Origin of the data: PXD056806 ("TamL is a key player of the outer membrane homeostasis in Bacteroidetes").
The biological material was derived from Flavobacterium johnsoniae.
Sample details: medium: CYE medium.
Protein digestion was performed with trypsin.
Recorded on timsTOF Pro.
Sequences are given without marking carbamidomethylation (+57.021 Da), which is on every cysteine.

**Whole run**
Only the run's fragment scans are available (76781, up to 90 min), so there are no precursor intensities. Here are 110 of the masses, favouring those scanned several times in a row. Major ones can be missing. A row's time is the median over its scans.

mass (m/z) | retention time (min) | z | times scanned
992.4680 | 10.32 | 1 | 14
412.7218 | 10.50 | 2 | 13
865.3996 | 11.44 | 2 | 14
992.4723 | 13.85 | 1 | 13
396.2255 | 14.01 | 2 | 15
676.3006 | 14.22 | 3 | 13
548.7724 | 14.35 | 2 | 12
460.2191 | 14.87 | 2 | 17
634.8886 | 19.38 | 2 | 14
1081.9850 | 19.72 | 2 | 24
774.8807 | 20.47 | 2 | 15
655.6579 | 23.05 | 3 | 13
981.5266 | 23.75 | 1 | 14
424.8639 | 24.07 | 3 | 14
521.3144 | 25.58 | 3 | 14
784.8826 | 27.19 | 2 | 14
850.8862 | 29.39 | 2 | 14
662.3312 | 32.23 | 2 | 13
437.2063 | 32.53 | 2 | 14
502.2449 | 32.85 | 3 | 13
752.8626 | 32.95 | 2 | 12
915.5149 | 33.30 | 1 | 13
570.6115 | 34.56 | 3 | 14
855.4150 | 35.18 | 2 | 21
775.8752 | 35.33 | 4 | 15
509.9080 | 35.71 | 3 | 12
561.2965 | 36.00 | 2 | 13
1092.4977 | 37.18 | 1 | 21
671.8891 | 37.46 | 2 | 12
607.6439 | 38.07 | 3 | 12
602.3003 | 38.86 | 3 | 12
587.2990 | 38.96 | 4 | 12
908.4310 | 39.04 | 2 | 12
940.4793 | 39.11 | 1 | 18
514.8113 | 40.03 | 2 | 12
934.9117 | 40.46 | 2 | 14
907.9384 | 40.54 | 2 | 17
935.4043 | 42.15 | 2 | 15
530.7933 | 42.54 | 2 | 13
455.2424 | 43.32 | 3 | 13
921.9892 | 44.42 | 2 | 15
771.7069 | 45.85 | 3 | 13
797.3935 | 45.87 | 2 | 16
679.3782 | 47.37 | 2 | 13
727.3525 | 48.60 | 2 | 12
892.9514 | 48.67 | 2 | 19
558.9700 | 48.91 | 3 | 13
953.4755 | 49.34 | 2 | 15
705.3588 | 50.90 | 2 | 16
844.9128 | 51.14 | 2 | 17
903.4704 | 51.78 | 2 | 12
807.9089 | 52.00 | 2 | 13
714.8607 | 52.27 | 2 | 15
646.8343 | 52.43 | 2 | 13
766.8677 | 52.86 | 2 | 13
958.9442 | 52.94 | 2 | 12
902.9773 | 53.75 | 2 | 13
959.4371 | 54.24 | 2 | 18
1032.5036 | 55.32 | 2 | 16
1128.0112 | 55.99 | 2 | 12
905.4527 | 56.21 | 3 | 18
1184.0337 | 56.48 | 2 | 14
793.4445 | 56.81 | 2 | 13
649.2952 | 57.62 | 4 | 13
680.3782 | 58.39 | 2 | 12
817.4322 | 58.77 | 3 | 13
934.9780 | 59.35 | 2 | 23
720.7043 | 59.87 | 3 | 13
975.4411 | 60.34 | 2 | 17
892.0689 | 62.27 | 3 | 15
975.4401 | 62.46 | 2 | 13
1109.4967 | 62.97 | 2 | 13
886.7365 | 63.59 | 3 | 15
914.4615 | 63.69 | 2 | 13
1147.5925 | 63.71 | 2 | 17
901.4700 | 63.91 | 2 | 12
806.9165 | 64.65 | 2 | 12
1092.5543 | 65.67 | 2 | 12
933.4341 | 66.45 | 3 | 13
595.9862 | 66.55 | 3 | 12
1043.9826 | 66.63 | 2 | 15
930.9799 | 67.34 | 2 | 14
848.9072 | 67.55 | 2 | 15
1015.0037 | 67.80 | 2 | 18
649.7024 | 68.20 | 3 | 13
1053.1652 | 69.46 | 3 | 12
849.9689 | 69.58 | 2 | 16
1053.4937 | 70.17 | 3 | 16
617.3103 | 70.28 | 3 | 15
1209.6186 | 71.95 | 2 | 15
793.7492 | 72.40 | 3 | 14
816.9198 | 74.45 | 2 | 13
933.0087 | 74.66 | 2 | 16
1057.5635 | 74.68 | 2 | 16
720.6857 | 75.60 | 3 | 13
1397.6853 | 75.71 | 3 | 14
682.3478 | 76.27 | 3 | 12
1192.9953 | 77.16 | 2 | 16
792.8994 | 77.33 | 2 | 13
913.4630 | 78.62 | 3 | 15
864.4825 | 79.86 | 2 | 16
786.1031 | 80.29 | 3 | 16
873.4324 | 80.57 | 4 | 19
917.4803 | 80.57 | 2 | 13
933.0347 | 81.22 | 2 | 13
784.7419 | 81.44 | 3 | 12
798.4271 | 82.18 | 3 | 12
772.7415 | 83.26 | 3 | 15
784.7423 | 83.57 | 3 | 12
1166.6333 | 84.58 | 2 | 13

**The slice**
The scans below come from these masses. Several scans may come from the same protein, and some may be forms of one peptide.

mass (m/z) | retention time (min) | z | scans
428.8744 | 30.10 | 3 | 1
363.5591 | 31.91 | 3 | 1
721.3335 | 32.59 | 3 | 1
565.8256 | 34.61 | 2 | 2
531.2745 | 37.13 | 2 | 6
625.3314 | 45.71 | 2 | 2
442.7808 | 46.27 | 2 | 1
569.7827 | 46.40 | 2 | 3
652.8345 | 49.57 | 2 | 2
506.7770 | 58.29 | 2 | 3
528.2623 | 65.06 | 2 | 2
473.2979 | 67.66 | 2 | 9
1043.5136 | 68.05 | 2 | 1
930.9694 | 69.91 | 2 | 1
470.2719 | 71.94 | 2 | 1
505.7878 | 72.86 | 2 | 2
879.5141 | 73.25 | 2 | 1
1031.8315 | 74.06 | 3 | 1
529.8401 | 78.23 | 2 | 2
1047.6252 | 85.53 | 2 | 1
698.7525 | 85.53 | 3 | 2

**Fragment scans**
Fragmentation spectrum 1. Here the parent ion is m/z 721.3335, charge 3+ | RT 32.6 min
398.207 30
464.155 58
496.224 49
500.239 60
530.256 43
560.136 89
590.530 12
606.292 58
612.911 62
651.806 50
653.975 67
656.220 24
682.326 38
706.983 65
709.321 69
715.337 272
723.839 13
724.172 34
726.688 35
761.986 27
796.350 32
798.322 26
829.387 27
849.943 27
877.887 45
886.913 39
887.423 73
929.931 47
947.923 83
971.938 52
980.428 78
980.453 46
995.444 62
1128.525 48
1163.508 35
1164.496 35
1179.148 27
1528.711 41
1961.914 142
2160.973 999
Proposed peptide: TTTSNEDKASQHFTYFQ(+0.98)R
Probability: 80%
Matched peaks: y7++ (500.24) | y5+ (715.34) | y13++ (829.39) | y14-NH3++ (877.89) | b16++ (929.93) | y16-NH3++ (971.94) | y16++ (980.45) | b11+ (1163.51) | y12+ (1528.71)

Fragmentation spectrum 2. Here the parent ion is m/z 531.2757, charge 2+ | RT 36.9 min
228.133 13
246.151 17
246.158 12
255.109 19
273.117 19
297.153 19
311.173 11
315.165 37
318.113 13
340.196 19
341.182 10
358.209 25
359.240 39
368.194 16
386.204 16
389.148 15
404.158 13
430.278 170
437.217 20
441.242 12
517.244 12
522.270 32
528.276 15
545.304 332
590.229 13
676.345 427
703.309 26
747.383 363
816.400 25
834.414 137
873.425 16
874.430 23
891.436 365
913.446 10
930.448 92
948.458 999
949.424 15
Proposed peptide: IGGSAMDAIAR
Probability: 99%
Matched peaks: b3+ (228.13) | y2+ (246.16) | b4-H2O+ (297.15) | b4+ (315.17) | internal AMD (318.11) | a5+ (358.21) | y3+ (359.24) | b5-H2O+ (368.19) | b5+ (386.20) | internal AMDA (389.15) | y4+ (430.28) | y9-H2O++ (437.22) | b6+ (517.24) | precursor-H2O++ (522.27) | y5-NH3+ (528.28) | y5+ (545.30) | y6+ (676.35) | b8+ (703.31) | y7+ (747.38) | b9+ (816.40) | y8+ (834.41) | y9-H2O+ (873.43) | y9+ (891.44) | y10-H2O+ (930.45) | y10+ (948.46)

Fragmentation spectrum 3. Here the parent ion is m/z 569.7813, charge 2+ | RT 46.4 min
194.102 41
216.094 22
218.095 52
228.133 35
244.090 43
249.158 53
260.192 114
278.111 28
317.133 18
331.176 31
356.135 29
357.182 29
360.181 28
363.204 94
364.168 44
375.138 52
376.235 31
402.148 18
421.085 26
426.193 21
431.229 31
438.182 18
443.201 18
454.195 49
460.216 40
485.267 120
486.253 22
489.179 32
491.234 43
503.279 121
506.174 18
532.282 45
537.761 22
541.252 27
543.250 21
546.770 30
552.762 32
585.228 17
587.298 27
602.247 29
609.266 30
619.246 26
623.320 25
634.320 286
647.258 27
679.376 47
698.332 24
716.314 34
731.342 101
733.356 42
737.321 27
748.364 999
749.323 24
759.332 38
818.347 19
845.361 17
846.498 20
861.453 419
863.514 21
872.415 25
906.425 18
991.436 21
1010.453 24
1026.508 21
Proposed peptide: GGYINMQDIK
Probability: 99%
Matched peaks: internal IN (228.13) | internal QD (244.09) | y2+ (260.19) | b3+ (278.11) | y7++ (431.23) | y4-H2O+ (485.27) | y4-NH3+ (486.25) | y4+ (503.28) | b6-NH3+ (619.25) | y5+ (634.32) | y6-NH3+ (731.34) | y6+ (748.36) | y7+ (861.45)

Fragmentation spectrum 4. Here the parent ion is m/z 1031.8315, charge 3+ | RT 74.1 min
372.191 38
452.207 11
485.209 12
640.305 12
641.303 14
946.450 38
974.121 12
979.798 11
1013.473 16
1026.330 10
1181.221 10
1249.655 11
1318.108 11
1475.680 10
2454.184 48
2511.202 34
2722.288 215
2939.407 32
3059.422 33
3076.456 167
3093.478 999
Proposed peptide: GVTNPNGPAFLMYEHTDGLNYINTEVAR
Probability: 60%
Matched peaks: b4+ (372.19) | b7+ (640.31) | y26+++ (979.80) | y17++ (1013.47) | y11+ (1249.66) | y21+ (2454.18) | y22+ (2511.20) | y24+ (2722.29) | precursor+ (3093.48)

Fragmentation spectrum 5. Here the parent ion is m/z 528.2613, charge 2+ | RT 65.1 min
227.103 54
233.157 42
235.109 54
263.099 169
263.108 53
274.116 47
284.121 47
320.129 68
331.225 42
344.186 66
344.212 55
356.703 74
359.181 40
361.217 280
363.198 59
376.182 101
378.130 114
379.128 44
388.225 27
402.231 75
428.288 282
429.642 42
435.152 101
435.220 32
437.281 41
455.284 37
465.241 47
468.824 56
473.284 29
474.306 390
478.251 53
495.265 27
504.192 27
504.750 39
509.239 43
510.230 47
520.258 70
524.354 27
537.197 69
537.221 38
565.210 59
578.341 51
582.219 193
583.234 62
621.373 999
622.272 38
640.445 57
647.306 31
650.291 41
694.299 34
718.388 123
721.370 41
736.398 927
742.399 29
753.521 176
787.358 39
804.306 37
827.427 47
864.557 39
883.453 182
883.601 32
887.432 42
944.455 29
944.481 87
Proposed peptide: GDFDFIVSR
Probability: 99%
Matched peaks: b3+ (320.13) | y3+ (361.22) | internal DFD (378.13) | b4+ (435.15) | y4+ (474.31) | b5+ (582.22) | y5+ (621.37) | y6-H2O+ (718.39) | y6+ (736.40) | y7+ (883.45)

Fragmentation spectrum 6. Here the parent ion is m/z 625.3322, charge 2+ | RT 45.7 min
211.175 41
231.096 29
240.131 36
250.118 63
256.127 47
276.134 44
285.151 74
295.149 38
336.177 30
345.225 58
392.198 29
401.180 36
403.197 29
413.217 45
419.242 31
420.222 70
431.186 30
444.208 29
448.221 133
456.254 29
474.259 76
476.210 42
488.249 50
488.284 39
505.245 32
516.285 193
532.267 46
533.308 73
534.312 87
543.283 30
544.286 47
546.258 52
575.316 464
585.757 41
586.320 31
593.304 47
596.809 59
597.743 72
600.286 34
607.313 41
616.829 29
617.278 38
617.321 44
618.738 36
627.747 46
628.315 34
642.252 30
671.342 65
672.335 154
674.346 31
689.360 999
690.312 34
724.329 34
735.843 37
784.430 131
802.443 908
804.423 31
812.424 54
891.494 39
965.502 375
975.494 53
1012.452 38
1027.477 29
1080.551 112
Proposed peptide: GLNYINTEVAR
Probability: 99%
Matched peaks: internal TE (231.10) | b3+ (285.15) | y6-H2O++ (336.18) | y3+ (345.23) | a4+ (420.22) | b4-NH3+ (431.19) | internal NTEV (444.21) | b4+ (448.22) | y4-H2O+ (456.25) | y4+ (474.26) | b5-H2O+ (543.28) | b5-NH3+ (544.29) | y5+ (575.32) | y10++ (596.81) | precursor-NH3++ (616.83) | y6-H2O+ (671.34) | y6-NH3+ (672.34) | y6+ (689.36) | y7-H2O+ (784.43) | y7+ (802.44) | y8+ (965.50)

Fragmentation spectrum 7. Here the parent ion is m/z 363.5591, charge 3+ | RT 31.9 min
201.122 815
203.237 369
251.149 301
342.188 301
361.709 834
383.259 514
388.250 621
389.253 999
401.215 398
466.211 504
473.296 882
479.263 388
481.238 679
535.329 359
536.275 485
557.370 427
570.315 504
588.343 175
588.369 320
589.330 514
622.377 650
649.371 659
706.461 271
Proposed peptide: HILHSLGIAK
Probability: 90%
Matched peaks: y2-NH3+ (201.12) | b2+ (251.15) | y4+ (388.25) | b5-H2O+ (570.32) | y6+ (588.37)

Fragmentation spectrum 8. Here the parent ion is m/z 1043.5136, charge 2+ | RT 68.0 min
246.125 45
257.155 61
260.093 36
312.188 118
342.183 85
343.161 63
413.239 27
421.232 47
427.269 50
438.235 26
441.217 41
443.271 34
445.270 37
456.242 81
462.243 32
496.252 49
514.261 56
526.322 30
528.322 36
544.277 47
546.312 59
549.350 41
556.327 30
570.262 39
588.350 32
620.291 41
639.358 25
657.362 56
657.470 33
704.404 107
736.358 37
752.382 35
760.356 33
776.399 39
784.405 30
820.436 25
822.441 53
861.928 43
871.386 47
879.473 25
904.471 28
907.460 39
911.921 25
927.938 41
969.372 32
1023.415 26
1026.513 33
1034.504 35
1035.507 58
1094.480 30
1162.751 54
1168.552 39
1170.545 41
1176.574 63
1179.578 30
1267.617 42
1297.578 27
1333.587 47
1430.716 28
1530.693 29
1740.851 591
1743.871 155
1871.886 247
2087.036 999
Proposed peptide: TLMPLTYSCDTVGTTGLQK
Probability: 90%
Matched peaks: internal LMP (342.18) | y4-H2O+ (427.27) | y4+ (445.27) | y5-H2O+ (528.32) | b5+ (556.33) | b6-H2O+ (639.36) | b6+ (657.36) | y7+ (704.40) | b7+ (820.44) | y16-H2O++ (861.93) | b8+ (907.46) | y17-NH3++ (927.94) | precursor-H2O++ (1034.50) | y11+ (1179.58) | y14+ (1530.69) | y16+ (1740.85) | y17+ (1871.89)

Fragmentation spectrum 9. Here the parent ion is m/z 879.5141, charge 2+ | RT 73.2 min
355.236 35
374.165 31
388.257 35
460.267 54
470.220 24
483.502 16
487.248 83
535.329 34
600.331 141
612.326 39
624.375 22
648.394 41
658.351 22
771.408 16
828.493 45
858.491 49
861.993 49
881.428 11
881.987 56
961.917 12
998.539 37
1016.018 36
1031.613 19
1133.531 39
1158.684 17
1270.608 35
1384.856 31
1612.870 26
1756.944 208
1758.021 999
Proposed peptide: TNSALIKPGDIFLLQK
Probability: 90%
Matched peaks: b4+ (374.17) | y3+ (388.26) | b5-NH3+ (470.22) | b5+ (487.25) | b6+ (600.33) | y10+ (1158.68) | y12+ (1384.86)

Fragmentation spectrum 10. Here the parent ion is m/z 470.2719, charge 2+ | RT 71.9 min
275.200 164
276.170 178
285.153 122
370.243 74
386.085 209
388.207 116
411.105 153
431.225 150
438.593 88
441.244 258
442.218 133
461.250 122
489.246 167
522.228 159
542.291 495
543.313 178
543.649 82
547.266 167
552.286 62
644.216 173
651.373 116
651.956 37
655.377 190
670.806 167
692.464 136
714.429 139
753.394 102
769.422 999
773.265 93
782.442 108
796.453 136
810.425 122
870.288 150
Proposed peptide: GLNITFFK
Probability: 98%
Matched peaks: b3+ (285.15) | y3+ (441.24) | y4+ (542.29) | y5+ (655.38) | y6+ (769.42)

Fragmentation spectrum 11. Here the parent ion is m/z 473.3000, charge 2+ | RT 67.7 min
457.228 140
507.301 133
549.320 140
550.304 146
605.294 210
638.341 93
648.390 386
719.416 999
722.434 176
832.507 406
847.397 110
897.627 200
Proposed peptide: IIAVGGIFR
Probability: 99%
Matched peaks: y5+ (549.32) | y6+ (648.39) | y7+ (719.42) | y8+ (832.51)

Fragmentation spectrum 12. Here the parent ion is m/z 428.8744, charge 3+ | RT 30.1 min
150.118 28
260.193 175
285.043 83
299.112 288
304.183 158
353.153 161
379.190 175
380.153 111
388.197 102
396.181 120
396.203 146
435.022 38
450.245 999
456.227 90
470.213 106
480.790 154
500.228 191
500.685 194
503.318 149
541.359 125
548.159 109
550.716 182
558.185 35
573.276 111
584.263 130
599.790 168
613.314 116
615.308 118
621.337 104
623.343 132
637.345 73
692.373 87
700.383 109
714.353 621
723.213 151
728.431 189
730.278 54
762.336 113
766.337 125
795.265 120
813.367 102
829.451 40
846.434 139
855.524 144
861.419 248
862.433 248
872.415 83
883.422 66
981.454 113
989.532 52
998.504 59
Proposed peptide: ASQHFTYFQR
Probability: 99%
Matched peaks: internal SQH (353.15) | y3+ (450.25) | y4+ (613.31) | y5+ (714.35) | y6+ (861.42) | y7-NH3+ (981.45) | y7+ (998.50)

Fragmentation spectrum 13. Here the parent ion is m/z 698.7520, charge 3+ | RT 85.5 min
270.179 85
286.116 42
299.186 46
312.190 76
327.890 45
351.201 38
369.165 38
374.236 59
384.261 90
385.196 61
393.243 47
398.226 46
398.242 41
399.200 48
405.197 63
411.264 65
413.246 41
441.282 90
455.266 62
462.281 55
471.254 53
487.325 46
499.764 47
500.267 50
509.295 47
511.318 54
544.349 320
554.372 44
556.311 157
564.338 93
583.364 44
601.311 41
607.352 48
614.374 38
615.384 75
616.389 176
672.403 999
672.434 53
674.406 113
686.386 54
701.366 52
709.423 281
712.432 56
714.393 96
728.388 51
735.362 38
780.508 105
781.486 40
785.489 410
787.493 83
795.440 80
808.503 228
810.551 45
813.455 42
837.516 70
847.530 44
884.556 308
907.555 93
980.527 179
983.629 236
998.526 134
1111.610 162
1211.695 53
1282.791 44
Proposed peptide: MGTIPTLVGAGLVVIGAGLGLGK
Probability: 99%
Matched peaks: internal LVG (270.18) | internal TIP (312.19) | y4+ (374.24) | b4-H2O+ (385.20) | y9++ (393.24) | internal PTLV (411.26) | y5+ (487.33) | y6+ (544.35) | b6+ (601.31) | y7+ (615.38) | y8+ (672.40) | b7+ (714.39) | y9+ (785.49) | b8-H2O+ (795.44) | b8+ (813.46) | y19-H2O++ (837.52) | y10+ (884.56) | b11-H2O+ (980.53) | y11+ (983.63) | b11+ (998.53) | b12+ (1111.61)

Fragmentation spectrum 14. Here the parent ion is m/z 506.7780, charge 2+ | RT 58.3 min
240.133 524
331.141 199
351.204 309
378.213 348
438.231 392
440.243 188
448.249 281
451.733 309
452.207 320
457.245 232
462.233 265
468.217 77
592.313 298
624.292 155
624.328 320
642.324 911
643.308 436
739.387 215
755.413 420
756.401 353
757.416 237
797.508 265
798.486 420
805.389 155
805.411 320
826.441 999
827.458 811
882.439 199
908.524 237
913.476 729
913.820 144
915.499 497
Proposed peptide: VSAIGFSGFK
Probability: 99%
Matched peaks: b3-H2O+ (240.13) | y3+ (351.20) | y7++ (378.21) | y4+ (438.23) | y9++ (457.25) | y6+ (642.32) | y7+ (755.41) | y8+ (826.44) | y9+ (913.48)

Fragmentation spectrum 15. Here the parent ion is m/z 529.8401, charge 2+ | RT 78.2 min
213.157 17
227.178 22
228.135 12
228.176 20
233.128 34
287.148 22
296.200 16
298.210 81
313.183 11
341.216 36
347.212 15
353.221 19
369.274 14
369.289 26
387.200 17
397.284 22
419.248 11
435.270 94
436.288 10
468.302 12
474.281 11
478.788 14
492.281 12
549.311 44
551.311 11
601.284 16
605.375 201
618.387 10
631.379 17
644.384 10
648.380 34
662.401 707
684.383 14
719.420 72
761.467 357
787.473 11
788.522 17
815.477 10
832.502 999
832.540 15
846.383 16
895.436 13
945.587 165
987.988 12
Relative to scan 11, this peptide measures about 113.08 Da heavier. Moved by the same mass: scan 11's y5+ to 662.40 (y6+ here), y6+ to 761.47 (y7+ here), y7+ to 832.50 (y8+ here), y8+ to 945.59 (y9+ here).
Proposed peptide: IIAVGGIFRI
Probability: 99%
Matched peaks: b2+ (227.18) | internal AVG (228.14) | b3+ (298.21) | internal IAVG (341.22) | b4+ (397.28) | y3+ (435.27) | b5-H2O+ (436.29) | internal GIFR (474.28) | y5+ (605.38) | y6+ (662.40) | y7+ (761.47) | y8-NH3+ (815.48) | y8+ (832.50) | y9+ (945.59)

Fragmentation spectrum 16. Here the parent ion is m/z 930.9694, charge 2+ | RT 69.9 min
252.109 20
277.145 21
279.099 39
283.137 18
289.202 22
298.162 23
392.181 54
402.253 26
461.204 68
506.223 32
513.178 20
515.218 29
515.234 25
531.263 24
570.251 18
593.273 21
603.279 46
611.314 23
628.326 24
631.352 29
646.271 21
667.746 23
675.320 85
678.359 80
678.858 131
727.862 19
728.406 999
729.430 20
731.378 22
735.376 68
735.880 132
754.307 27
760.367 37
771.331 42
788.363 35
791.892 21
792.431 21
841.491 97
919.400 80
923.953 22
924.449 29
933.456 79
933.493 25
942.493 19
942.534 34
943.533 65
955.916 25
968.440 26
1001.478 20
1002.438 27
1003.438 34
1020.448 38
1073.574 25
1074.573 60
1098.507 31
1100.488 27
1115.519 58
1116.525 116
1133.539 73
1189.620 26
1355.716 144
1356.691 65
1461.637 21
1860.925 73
Proposed peptide: DYINPANMTIPQTNLR
Probability: 99%
Matched peaks: b2+ (279.10) | b3+ (392.18) | y3+ (402.25) | b4+ (506.22) | b5+ (603.28) | y5+ (631.35) | y12++ (678.36) | y12++ iso1 (678.86) | y6+ (728.41) | y13++ (735.38) | a7+ (760.37) | b7-NH3+ (771.33) | b7+ (788.36) | y7+ (841.49) | b8+ (919.40) | y8+ (942.53) | b9-H2O+ (1002.44) | b9-NH3+ (1003.44) | b9+ (1020.45) | y9+ (1073.57) | b10-H2O+ (1115.52) | b10+ (1133.54) | y12+ (1355.72) | precursor+ (1860.93)

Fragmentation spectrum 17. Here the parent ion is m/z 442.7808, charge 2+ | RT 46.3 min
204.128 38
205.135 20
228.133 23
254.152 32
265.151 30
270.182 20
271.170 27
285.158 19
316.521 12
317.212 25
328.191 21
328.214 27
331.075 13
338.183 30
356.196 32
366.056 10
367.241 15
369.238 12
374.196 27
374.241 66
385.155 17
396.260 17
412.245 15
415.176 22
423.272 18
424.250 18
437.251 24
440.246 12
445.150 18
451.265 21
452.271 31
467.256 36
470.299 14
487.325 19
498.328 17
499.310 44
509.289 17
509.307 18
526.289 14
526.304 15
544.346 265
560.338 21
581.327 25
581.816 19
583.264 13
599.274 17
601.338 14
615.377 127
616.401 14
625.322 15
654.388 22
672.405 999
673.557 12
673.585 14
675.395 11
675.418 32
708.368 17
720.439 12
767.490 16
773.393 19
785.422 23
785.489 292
Against scan 13, this peptide measures about 1209.69 Da lighter. Shared peaks include scan 13's y4+, y5+, y6+, y8+ and y9+.
Proposed peptide: VIGAGLGLGK
Probability: 99%
Matched peaks: internal GLG (228.13) | b3+ (270.18) | y8-NH3++ (328.19) | y4+ (374.24) | y5-NH3+ (470.30) | y5+ (487.33) | y6+ (544.35) | y8+ (672.41) | b9-H2O+ (720.44) | y9+ (785.49)

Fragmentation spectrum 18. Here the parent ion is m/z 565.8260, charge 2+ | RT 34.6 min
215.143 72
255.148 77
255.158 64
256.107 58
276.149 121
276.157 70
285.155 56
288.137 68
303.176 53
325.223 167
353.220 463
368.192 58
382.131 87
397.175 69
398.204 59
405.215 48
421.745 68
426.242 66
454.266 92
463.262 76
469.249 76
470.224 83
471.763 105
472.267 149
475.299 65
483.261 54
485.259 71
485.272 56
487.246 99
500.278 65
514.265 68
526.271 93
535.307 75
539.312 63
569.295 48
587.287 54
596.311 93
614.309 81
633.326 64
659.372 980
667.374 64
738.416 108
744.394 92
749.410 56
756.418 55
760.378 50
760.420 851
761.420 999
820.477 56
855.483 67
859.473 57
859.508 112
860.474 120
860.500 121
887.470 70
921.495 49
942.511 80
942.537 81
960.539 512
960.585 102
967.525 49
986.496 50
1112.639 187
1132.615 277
Proposed peptide: GLTVTGQVVEK
Probability: 99%
Matched peaks: y2+ (276.16) | internal GQV (285.16) | b4-H2O+ (353.22) | b5-H2O+ (454.27) | y9-H2O++ (471.76) | y9-NH3++ (472.27) | y6+ (659.37) | b8-H2O+ (738.42) | b8+ (756.42) | y7+ (760.42) | b9+ (855.48) | y8+ (859.47) | y9-H2O+ (942.54) | y9+ (960.54) | b10-NH3+ (967.53)

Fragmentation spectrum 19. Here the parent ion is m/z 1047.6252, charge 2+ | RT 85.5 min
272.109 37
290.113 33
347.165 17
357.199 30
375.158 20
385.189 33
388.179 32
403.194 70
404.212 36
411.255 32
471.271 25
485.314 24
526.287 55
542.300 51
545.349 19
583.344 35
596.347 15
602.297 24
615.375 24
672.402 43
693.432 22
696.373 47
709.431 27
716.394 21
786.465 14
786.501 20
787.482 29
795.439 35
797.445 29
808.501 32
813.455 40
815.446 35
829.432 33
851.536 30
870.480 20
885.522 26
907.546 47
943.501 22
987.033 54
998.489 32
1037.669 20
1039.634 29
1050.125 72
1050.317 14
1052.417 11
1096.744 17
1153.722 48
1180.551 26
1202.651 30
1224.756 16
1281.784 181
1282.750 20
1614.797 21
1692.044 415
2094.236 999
The same neutral mass as scan 13, in a different charge state and at about the same time. Shared peaks include that scan's b8+, y7+ and y8+.
Proposed peptide: MGTIPTLVGAGLVVIGAGLGLGK
Probability: 90%
Matched peaks: b3-H2O+ (272.11) | b3+ (290.11) | b4-H2O+ (385.19) | b4+ (403.19) | internal PTLV (411.26) | y7+ (615.38) | y8+ (672.40) | b7-H2O+ (696.37) | b8-H2O+ (795.44) | b8+ (813.46) | b9+ (870.48) | y13+ (1153.72) | y14+ (1224.76) | y15+ (1281.78) | y19+ (1692.04) | precursor+ (2094.24)

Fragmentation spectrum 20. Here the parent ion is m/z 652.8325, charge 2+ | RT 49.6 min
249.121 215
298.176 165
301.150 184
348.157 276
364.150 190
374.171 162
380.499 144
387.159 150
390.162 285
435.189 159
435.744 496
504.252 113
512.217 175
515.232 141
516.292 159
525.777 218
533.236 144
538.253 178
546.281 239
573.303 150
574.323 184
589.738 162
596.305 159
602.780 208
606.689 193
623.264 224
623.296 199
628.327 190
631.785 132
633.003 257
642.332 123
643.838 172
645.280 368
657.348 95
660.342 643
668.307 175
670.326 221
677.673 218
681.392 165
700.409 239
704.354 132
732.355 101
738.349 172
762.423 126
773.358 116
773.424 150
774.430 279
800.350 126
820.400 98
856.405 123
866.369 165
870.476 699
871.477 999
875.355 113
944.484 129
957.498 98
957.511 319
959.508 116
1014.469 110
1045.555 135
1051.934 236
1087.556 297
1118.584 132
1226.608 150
Proposed peptide: AFESPISGNNLR
Probability: 99%
Matched peaks: internal SPI (298.18) | b3+ (348.16) | internal FES (364.15) | b4+ (435.19) | y8++ (435.74) | y4+ (516.29) | y5+ (573.30) | y6-H2O+ (642.33) | precursor-H2O++ (643.84) | y6+ (660.34) | b7+ (732.36) | y7+ (773.42) | y8+ (870.48) | y9+ (957.51)

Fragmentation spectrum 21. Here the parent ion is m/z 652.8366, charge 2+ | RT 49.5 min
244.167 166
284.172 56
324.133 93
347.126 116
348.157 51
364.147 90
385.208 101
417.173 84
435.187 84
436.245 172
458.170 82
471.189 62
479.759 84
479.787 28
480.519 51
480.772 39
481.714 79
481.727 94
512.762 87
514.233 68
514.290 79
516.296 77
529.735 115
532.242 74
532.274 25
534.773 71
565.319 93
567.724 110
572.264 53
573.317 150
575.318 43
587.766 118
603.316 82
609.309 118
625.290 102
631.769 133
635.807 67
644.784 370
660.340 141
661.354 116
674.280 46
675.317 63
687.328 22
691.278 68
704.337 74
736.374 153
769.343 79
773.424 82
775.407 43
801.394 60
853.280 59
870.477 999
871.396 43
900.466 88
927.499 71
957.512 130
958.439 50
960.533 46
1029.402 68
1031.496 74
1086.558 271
The same precursor as scan 20 and at about the same time. Shared peaks include that scan's b3+, b4+, y4+, y5+, y6+, y7+, y8+ and y9+.
Proposed peptide: AFESPISGNNLR
Probability: 99%
Matched peaks: b3+ (348.16) | internal SPIS (385.21) | b4-H2O+ (417.17) | b4+ (435.19) | b5-H2O+ (514.23) | y4+ (516.30) | b5+ (532.24) | y10-H2O++ (534.77) | y5+ (573.32) | y6+ (660.34) | y7+ (773.42) | y8+ (870.48) | y9+ (957.51) | y10+ (1086.56)

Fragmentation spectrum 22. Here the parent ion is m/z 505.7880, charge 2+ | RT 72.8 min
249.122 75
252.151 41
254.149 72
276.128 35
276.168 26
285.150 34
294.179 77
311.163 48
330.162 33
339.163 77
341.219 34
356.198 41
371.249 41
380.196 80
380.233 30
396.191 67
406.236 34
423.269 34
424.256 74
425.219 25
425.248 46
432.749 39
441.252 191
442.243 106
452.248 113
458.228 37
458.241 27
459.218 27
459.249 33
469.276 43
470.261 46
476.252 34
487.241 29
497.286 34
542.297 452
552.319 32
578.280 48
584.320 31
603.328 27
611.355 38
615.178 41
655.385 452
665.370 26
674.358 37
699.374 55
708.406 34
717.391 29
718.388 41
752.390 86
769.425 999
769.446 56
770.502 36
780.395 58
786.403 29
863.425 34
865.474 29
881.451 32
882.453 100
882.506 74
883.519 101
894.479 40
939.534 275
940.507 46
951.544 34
Against scan 10, the neutral mass is about 71.03 Da heavier. Recurring here: that scan's y3+, y4+, y5+ and y6+.
Proposed peptide: AGLNITFFK
Probability: 99%
Matched peaks: internal TF (249.12) | y2+ (294.18) | b4-NH3+ (339.16) | internal LNI (341.22) | b4+ (356.20) | internal TFF (396.19) | y7-H2O++ (432.75) | y3+ (441.25) | b5-NH3+ (452.25) | b5+ (469.28) | y8++ (470.26) | internal NITF (476.25) | y4+ (542.30) | b6-H2O+ (552.32) | y5+ (655.39) | b7-H2O+ (699.37) | b7+ (717.39) | y6-NH3+ (752.39) | y6+ (769.43) | y7-NH3+ (865.47) | y7+ (882.51) | y8+ (939.53)

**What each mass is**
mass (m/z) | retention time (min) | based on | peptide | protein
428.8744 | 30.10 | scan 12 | ASQHFTYFQR | Outermembrane protein (A0A1M5M656)
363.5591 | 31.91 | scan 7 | HILHSLGIAK | rsmG
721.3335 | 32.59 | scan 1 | TTTSNEDKASQHFTYFQ(+0.98)R (uncertain) | Outermembrane protein (A0A1M5M656), if the peptide is right
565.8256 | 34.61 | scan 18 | GLTVTGQVVEK | TonB-dependent receptor, plug (A5FBZ7)
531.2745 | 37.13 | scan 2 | IGGSAMDAIAR | atpE
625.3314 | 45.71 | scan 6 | GLNYINTEVAR | Outermembrane protein (A0A1M5M656)
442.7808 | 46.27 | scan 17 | VIGAGLGLGK | atpE
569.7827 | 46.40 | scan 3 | GGYINMQDIK | Outermembrane protein (A0A1M5M656)
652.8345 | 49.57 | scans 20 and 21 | AFESPISGNNLR | Peptidoglycan-binding domain 1 protein (A5FF42)
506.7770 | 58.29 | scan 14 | VSAIGFSGFK | TonB-dependent receptor, plug (A5FBZ7)
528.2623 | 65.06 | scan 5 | GDFDFIVSR | rsmG
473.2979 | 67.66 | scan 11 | IIAVGGIFR | Outermembrane protein (A0A1M5M656)
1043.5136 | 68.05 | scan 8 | TLMPLTYSCDTVGTTGLQK | Peptidoglycan-binding domain 1 protein (A5FF42)
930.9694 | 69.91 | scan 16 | DYINPANMTIPQTNLR | Outermembrane protein (A0A1M5M656)
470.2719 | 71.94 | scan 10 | GLNITFFK | Outermembrane protein (A0A1M5M656)
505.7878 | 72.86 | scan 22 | AGLNITFFK | Outermembrane protein (A0A1M5M656)
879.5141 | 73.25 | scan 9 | TNSALIKPGDIFLLQK | Peptidoglycan-binding domain 1 protein (A5FF42)
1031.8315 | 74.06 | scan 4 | GVTNPNGPAFLMYEHTDGLNYINTEVAR (uncertain) | Outermembrane protein (A0A1M5M656), if the peptide is right
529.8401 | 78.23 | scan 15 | IIAVGGIFRI | Outermembrane protein (A0A1M5M656)
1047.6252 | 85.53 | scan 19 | MGTIPTLVGAGLVVIGAGLGLGK | atpE
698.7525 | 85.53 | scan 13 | MGTIPTLVGAGLVVIGAGLGLGK | atpE

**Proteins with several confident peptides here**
- Scans 2, 13, 17 and 19: 3 peptides of ATP synthase subunit c (atpE, A0A1B2TZ51). These scans cover residues 1-34 of its 65 residues.
- Scans 3, 6, 10, 11, 12, 15, 16 and 22: 8 peptides of Outermembrane protein (SAMN05444388_10461, A0A1M5M656). These scans cover residues 78-93, 179-189, 246-254, 264-273 and 282-301 of its 301 residues. Scans 1 and 4 may belong here too.
- Scans 5 and 7: 2 peptides of Ribosomal RNA small subunit methyltransferase G (rsmG, A5FJ42). These scans cover residues 48-57 and 127-135 of its 209 residues.
- Scans 8, 9, 20 and 21: 3 peptides of Peptidoglycan-binding domain 1 protein (Fjoh_3167, A5FF42). These scans cover residues 93-104, 170-188 and 199-214 of its 272 residues.
- Scans 14 and 18: 2 peptides of TonB-dependent receptor, plug (Fjoh_4269, A5FBZ7). These scans cover residues 26-36 and 77-86 of its 797 residues.